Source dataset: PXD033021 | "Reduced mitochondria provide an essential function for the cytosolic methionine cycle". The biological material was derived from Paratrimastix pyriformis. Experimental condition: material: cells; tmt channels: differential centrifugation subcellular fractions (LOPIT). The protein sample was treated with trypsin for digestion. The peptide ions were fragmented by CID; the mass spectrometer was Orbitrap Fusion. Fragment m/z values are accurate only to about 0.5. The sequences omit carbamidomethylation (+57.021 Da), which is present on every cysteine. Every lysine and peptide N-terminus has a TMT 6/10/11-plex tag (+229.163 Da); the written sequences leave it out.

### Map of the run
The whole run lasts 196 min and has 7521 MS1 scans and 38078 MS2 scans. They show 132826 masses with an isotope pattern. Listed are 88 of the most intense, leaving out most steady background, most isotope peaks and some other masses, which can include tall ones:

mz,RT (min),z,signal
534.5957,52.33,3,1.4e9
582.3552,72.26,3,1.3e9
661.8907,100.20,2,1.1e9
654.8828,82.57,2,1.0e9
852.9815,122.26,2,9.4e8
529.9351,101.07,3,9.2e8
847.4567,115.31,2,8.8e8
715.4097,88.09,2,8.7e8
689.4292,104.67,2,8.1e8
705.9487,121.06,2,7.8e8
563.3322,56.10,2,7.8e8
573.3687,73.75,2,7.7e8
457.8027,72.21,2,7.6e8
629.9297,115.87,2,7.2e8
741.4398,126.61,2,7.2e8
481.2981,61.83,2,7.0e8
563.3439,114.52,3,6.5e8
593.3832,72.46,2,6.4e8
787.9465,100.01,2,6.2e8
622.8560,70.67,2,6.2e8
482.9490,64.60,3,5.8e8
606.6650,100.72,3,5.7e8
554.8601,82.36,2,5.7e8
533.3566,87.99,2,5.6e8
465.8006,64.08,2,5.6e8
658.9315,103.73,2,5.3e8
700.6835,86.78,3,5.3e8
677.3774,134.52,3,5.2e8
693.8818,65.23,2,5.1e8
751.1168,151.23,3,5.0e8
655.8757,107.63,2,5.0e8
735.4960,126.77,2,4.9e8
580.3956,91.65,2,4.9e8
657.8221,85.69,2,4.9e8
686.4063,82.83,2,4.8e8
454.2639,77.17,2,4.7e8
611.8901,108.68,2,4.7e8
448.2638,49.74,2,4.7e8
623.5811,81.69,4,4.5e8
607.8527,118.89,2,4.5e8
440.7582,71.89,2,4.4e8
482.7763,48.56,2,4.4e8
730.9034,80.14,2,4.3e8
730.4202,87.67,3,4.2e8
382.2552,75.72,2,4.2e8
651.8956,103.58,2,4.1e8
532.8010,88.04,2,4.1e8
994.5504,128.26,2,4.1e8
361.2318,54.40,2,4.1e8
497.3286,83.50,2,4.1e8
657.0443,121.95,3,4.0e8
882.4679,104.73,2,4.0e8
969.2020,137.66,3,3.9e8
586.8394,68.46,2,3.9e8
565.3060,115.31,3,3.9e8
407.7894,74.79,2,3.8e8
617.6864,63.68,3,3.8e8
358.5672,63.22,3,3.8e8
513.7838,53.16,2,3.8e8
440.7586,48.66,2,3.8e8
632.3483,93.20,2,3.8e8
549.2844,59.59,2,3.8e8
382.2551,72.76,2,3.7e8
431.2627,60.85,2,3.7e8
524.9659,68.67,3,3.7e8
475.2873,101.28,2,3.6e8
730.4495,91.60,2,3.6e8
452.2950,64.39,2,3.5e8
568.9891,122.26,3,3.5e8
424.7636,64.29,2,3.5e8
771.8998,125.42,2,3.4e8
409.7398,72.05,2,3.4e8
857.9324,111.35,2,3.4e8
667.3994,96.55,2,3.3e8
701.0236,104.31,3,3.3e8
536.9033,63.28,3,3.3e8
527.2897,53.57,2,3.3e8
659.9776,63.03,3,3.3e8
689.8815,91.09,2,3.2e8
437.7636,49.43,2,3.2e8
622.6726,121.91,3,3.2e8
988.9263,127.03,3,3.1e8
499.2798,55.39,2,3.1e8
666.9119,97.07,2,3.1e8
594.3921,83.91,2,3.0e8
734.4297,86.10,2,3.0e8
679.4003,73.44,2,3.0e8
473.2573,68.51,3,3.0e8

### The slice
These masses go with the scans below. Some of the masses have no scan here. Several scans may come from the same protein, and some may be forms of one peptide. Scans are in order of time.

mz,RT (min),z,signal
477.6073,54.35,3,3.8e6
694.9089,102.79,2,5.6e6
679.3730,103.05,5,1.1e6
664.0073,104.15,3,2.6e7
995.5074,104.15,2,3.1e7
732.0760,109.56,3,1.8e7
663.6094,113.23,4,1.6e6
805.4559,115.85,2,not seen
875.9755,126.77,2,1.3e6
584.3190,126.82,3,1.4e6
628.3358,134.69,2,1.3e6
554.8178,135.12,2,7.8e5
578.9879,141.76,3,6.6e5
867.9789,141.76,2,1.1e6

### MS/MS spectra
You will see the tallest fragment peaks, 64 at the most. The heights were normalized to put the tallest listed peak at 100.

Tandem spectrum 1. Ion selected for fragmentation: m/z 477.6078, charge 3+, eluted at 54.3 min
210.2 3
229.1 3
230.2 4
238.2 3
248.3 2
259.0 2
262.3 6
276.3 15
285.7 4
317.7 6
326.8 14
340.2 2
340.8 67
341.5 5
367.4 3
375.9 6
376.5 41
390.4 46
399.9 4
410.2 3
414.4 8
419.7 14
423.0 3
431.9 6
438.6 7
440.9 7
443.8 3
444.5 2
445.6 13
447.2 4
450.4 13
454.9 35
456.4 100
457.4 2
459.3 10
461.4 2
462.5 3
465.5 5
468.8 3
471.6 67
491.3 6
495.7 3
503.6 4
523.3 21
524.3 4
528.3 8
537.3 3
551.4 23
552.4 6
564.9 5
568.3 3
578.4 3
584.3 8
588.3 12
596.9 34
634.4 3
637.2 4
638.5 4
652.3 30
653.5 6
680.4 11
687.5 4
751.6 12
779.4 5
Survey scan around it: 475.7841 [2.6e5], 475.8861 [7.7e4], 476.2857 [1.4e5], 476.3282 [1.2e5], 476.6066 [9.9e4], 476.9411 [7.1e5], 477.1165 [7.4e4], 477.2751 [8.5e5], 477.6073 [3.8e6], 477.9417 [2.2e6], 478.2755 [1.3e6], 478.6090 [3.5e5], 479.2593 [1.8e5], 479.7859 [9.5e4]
Plausible peptides:
  LAHEVEM(+15.99)K, firm
Peak assignments: 340.8 b4^2+ | 471.6 parent-18^3+ | 390.4 b5^2+ | 376.5 y4^2+ or y1 | 454.9 b6^2+ | 652.3 y3 | 551.4 b3 | 523.3 y2 | 276.3 b3^2+ | 326.8 y3^2+ | 751.6 y4 | 680.4 b4 | 528.3 b7^2+ | 414.4 b2 | 552.4 b3 isotope | 779.4 b5 | 524.3 y2 isotope

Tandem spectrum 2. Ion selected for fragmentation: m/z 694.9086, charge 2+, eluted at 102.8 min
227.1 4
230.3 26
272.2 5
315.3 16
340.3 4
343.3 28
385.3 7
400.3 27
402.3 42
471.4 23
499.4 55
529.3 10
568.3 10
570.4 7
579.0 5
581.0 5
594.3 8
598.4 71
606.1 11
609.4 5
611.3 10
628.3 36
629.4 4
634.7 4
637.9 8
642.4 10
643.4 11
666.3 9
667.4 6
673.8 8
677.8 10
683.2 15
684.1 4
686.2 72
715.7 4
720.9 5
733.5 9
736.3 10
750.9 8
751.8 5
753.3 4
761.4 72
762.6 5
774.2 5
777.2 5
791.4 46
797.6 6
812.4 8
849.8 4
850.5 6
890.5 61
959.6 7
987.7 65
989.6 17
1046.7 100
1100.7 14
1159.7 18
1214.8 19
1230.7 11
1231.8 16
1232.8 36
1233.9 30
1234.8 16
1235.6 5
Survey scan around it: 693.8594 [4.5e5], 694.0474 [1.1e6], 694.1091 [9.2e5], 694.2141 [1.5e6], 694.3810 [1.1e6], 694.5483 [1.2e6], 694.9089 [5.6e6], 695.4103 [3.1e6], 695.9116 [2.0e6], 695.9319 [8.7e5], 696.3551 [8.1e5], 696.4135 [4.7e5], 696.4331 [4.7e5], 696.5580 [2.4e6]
Plausible peptides:
  LGVVYPEINR, firm
Peak assignments: 1046.7 y9 | 761.4 b5 | 686.2 parent-18^2+ | 598.4 b4 | 987.7 b7 | 890.5 y7 | 499.4 b3 | 791.4 y6 | 402.3 y3 | 628.3 y5 | 343.3 b1 | 400.3 b2 | 471.4 a3 | 1214.8 b9 | 989.6 y8 | 315.3 a1 | 1100.7 b8 | 611.3 y5-17 | 733.5 a5 | 570.4 a4 | 385.3 y3-17 | 959.6 a7 | 272.2 y2-17 | 762.6 b5 isotope | 629.4 y5 isotope

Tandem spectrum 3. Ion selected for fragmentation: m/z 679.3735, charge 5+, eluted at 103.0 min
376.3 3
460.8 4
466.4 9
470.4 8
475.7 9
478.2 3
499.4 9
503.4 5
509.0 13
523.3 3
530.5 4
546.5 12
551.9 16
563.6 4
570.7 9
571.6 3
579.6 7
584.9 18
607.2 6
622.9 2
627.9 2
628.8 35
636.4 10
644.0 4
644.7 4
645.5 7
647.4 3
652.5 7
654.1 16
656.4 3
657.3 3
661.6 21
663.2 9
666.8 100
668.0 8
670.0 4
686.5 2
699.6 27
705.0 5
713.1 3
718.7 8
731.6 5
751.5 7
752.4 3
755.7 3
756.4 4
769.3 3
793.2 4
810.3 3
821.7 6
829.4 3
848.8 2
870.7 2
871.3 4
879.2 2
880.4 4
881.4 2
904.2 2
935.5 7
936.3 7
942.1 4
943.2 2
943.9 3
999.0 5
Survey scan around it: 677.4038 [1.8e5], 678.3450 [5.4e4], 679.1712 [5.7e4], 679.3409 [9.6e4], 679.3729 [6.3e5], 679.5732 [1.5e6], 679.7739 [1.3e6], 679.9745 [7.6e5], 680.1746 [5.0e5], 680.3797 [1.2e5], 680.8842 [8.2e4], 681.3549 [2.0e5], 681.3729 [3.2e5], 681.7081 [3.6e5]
Against scan 1, this peptide measures about 1962.03 Da heavier. The peaks in common include scan 1's y2, y3 and y4.
Plausible peptides:
  AEKPAANMHVEVM(+15.99)IPVLAHEVEM(+15.99)K, fair
  AEKPAANM(+15.99)HVEVMIPVLAHEVEM(+15.99)K, speculative
Peak assignments (first sequence): 628.8 b13^3+ | 699.6 y10^2+ | 636.4 b8^2+ | 570.7 b7^2+ | 652.5 y3 | 751.5 y4 | 880.4 y5 | 523.3 y2 | 752.4 y4 isotope | 881.4 y5 isotope

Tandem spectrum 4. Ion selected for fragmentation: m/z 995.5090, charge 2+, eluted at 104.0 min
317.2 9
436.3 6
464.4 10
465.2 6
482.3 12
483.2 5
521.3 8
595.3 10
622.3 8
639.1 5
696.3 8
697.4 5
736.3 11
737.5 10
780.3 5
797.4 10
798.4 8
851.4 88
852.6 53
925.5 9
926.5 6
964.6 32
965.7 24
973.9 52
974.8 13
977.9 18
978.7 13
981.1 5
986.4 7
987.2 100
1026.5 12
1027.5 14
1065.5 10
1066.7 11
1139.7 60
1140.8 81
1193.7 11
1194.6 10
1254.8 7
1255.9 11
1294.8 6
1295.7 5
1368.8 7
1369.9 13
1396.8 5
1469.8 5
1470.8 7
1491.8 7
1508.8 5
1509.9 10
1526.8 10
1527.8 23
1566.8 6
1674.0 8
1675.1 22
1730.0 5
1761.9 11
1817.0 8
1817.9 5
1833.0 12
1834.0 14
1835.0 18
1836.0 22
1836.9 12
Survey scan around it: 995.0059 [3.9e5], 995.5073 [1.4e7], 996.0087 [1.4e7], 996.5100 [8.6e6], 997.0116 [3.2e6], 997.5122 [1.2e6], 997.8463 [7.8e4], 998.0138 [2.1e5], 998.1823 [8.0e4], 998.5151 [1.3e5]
Plausible peptides:
  SFGTNDLTQTTLGYSR, firm
Peak assignments: 851.4 b6 | 1139.7 y10 | 852.6 b6 isotope | 964.6 b7 | 965.7 b7 isotope | 482.3 y4 | 1026.5 y9 | 1193.7 b9 | 1194.6 b9 isotope | 797.4 y7 | 1065.5 b8 | 1526.8 y14 | 1509.9 y14-17 | 464.4 b2 | 595.3 y5 | 317.2 b1 | 925.5 y8 | 521.3 b3 | 696.3 y6 | 1674.0 y15 | 622.3 b4 | 1491.8 b12-17 | 1368.8 y12 | 1254.8 y11 | 926.5 y8 isotope | 436.3 a2 | 1294.8 b10 | 483.2 y4 isotope | 1295.7 b10 isotope | 697.4 y6 isotope | 1469.8 y13 | 780.3 y7-17

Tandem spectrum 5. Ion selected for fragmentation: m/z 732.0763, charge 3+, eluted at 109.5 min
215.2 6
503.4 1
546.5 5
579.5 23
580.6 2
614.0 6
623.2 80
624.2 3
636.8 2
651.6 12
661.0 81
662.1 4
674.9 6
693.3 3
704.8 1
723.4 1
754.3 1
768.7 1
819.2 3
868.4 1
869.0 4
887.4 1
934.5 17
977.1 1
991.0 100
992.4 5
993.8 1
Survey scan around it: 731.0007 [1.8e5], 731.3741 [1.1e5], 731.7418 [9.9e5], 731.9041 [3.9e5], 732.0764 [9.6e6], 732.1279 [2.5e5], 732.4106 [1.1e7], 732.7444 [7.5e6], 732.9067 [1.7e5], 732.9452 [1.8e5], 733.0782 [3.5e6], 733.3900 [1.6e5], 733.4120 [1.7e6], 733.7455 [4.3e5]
Plausible peptides:
  AEKPAANMHVEVMIPV, good
Peak assignments: 991.0 b14^2+ | 661.0 b14^3+ | 623.2 b13^3+ | 579.5 b12^3+ | 934.5 b13^2+ | 215.2 y2 | 546.5 b11^3+ | 693.3 b15^3+ | 819.2 b11^2+ | 636.8 b8^2+

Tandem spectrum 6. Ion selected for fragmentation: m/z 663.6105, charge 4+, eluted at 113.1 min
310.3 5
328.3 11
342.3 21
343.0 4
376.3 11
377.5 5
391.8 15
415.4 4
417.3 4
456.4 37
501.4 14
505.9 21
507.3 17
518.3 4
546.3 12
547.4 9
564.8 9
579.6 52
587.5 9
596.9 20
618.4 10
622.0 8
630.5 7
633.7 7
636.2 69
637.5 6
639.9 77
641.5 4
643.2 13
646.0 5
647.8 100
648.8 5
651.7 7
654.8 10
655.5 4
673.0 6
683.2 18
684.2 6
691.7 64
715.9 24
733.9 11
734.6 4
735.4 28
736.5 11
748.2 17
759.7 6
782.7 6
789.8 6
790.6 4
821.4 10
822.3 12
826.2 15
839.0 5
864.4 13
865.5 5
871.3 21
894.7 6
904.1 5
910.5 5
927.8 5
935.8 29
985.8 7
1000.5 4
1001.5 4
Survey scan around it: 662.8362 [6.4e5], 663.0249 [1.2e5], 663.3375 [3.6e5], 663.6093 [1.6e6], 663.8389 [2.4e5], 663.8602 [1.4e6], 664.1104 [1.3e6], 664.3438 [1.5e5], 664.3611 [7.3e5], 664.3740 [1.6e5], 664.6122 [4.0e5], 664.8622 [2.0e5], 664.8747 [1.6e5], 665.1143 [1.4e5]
Plausible peptides:
  ANMHVEVM(+15.99)IPVLAHEVEMK, firm
Peak assignments: 639.9 b15^3+ | 636.2 y3 | 691.7 y10^2+ | 579.6 b8^2+ | 456.4 b6^2+ | 935.8 y14^2+ | 735.4 y4 | 715.9 b17^3+ | 505.9 b7^2+ | 871.3 y13^2+ | 342.3 b4^2+ | 596.9 b14^3+ | 507.3 y2 | 748.2 y11^2+ | 391.8 b5^2+ | 826.2 b13^2+ | 501.4 y6^2+ | 864.4 y5 | 643.2 y9^2+ | 546.3 b3 | 736.5 y4 isotope | 376.3 y1 | 733.9 b11^2+ | 821.4 y12^2+ | 865.5 y5 isotope | 518.3 a3

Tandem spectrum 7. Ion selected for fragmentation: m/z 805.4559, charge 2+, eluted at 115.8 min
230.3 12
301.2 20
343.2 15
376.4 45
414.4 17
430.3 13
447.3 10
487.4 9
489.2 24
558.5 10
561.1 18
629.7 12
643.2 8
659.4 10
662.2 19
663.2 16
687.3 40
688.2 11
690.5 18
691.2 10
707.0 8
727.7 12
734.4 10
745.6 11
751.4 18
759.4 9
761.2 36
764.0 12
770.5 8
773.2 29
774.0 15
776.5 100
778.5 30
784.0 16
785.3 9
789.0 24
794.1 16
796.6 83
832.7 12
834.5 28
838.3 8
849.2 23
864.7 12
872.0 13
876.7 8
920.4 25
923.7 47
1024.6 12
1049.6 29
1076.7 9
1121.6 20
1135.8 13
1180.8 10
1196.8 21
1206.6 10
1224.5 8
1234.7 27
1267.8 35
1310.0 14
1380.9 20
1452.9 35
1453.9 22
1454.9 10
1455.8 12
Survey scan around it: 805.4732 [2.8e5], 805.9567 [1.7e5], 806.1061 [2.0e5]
Plausible peptides:
  AIFEAACELK, firm
Peak assignments: 796.6 parent-18^2+ | 376.4 y1 | 778.5 y4 | 1049.6 y7 | 1234.7 b9 | 920.4 y6 | 489.2 y2 | 1196.8 y8 | 301.2 b1 | 1121.6 b8 | 690.5 b4 | 414.4 b2 | 1310.0 y9 | 832.7 b6

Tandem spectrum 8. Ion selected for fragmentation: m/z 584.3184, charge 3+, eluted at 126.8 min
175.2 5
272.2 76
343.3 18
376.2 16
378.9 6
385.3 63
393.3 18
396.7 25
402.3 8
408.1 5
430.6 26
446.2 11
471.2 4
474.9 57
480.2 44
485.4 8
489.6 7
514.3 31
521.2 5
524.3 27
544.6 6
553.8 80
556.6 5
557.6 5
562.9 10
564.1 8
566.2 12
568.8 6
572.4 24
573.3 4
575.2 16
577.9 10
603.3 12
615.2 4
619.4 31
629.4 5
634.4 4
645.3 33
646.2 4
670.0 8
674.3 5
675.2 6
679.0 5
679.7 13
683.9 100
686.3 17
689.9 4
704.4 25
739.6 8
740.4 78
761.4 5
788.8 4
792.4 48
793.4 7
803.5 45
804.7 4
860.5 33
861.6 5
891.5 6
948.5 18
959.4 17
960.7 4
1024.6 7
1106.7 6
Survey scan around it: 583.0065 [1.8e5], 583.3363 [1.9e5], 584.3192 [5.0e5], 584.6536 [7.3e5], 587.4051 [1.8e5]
Plausible peptides:
  IPYTVGVM(+15.99)MELPR, firm
Peak assignments: 683.9 b10^2+ | 553.8 b8^2+ | 740.4 b11^2+ | 272.2 y2 | 385.3 y3 | 474.9 y8^2+ | 792.4 y6 | 803.5 b5 | 480.2 b7^2+ | 645.3 y5 | 860.5 b6 | 619.4 b9^2+ | 514.3 y4 | 524.3 y9^2+ | 430.6 b6^2+ | 704.4 b4 | 396.7 y6^2+ | 948.5 y8 | 343.3 b1 | 575.2 y10^2+ or a3 | 603.3 b3 | 446.2 y7^2+ | 793.4 y6 isotope | 1106.7 b8 | 891.5 y7 | 175.2 y1 | 861.6 b6 isotope | 788.8 b12^2+ | 646.2 y5 isotope

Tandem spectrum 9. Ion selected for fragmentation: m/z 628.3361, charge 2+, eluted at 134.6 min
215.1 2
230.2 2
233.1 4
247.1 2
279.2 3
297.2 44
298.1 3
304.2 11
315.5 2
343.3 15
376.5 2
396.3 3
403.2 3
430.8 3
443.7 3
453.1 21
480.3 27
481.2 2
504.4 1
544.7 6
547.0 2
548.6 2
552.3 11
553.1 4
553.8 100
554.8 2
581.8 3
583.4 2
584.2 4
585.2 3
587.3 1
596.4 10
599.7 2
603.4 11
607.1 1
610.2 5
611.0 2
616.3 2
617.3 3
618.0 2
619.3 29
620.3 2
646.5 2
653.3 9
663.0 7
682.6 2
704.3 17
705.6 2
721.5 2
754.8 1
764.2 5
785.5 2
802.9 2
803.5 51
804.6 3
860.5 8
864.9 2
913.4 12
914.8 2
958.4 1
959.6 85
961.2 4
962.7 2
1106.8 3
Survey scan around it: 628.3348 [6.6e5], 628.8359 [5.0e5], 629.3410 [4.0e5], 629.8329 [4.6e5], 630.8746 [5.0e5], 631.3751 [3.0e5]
Against scan 8, this peptide measures about 495.28 Da lighter. Recurring here: scan 8's b1, b3, b4, b5 and b6. Moved by the same mass: scan 8's y6 to 297.2 (y2 here), y7 to 396.3 (y3 here), y8 to 453.1 (y4 here).
Plausible peptides:
  IPYTVGVM(+15.99)M, firm
Peak assignments: 959.6 b7 | 803.5 b5 | 297.2 y2 | 619.3 parent-18^2+ | 453.1 y4 | 704.3 b4 | 343.3 b1 | 913.4 y8 | 603.4 b3 | 552.3 y5 | 653.3 y6 | 860.5 b6 | 396.3 y3 | 804.6 b5 isotope | 279.2 y2-18 | 785.5 b5-18

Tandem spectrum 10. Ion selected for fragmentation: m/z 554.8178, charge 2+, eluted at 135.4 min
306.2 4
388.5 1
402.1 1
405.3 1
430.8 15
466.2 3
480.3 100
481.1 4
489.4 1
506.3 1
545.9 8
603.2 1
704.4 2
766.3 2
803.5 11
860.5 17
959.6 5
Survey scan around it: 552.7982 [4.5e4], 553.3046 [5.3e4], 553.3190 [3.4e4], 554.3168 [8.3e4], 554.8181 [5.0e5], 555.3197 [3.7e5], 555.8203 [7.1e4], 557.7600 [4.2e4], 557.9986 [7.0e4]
Relative to scan 9, the neutral mass is about 147.04 Da lighter. Shared peaks include scan 9's b4, b5, b6 and b7. Shifted by that mass: that scan's y4 to 306.2 (y3 here), y6 to 506.3 (y5 here).
Plausible peptides:
  IPYTVGVM, firm
Peak assignments: 860.5 b6 | 803.5 b5 | 545.9 parent-18^2+ | 959.6 b7 | 306.2 y3 | 704.4 b4 | 506.3 y5

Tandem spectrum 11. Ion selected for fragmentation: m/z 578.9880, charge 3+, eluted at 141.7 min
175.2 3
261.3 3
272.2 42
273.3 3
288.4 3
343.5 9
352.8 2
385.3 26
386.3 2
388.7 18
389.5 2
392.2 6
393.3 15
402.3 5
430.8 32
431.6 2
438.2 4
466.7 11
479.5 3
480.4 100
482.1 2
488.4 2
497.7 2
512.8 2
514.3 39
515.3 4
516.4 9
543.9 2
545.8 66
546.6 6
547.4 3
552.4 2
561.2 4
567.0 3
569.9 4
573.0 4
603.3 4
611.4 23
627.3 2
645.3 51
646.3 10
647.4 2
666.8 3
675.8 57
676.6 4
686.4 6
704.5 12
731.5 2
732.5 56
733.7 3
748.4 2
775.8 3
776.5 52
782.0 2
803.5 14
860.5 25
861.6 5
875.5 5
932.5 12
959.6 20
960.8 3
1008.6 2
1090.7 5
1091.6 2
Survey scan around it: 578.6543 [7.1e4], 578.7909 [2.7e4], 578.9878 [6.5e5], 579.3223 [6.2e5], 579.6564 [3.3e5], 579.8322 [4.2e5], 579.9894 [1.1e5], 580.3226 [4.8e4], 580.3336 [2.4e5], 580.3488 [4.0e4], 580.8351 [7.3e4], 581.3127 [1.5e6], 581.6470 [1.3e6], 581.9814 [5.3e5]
Relative to scan 8, this peptide measures about 15.99 Da lighter. Shared peaks include scan 8's b6, b6^2+, b7^2+, y1, y2, y3, y4 and y5. Moved by the same mass, divided by the ion's charge: that scan's b8 to 1090.7, b8^2+ to 545.8, b9^2+ to 611.4, b10^2+ to 675.8, b11^2+ to 732.5.
Plausible peptides:
  IPYTVGVMMELPR, firm
Peak assignments: 480.4 b7^2+ | 545.8 b8^2+ | 675.8 b10^2+ | 732.5 b11^2+ | 776.5 y6 | 645.3 y5 | 272.2 y2 | 514.3 y4 | 430.8 b6^2+ | 385.3 y3 | 860.5 b6 | 611.4 b9^2+ | 959.6 b7 | 388.7 y6^2+ | 803.5 b5 | 932.5 y8 | 704.5 b4 | 466.7 y8^2+ | 646.3 y5 isotope | 516.4 y9^2+ | 686.4 b4-18 | 1090.7 b8 | 875.5 y7 | 861.6 b6 isotope | 438.2 y7^2+ | 603.3 b3 | 515.3 y4 isotope | 175.2 y1 | 960.8 b7 isotope | 567.0 y10^2+ | 1091.6 b8 isotope | 627.3 y5-18 | 386.3 y3 isotope

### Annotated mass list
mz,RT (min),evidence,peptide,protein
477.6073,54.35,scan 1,LAHEVEM(+15.99)K,PPDK
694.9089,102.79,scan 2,LGVVYPEINR,PPDK
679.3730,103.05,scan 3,AEKPAANMHVEVM(+15.99)IPVLAHEVEM(+15.99)K (site uncertain),PPDK
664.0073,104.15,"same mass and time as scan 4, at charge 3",SFGTNDLTQTTLGYSR,PPDK
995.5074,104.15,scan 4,SFGTNDLTQTTLGYSR,PPDK
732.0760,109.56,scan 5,AEKPAANMHVEVMIPV,PPDK
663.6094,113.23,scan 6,ANMHVEVM(+15.99)IPVLAHEVEMK,PPDK
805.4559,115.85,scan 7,AIFEAACELK,PPDK
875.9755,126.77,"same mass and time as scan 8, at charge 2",IPYTVGVM(+15.99)MELPR,PPDK
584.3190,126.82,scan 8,IPYTVGVM(+15.99)MELPR,PPDK
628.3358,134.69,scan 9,IPYTVGVM(+15.99)M,PPDK
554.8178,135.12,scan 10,IPYTVGVM,PPDK
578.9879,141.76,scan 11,IPYTVGVMMELPR,PPDK
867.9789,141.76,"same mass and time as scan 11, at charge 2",IPYTVGVMMELPR,PPDK

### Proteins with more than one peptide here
- Scans 1, 2, 3, 4, 5, 6, 7, 8, 9, 10 and 11: 10 peptides of Pyruvate, phosphate dikinase (PPDK, A0SNX6). These scans cover residues 664-673, 678-711, 732-744 and 760-775 of its 878 residues.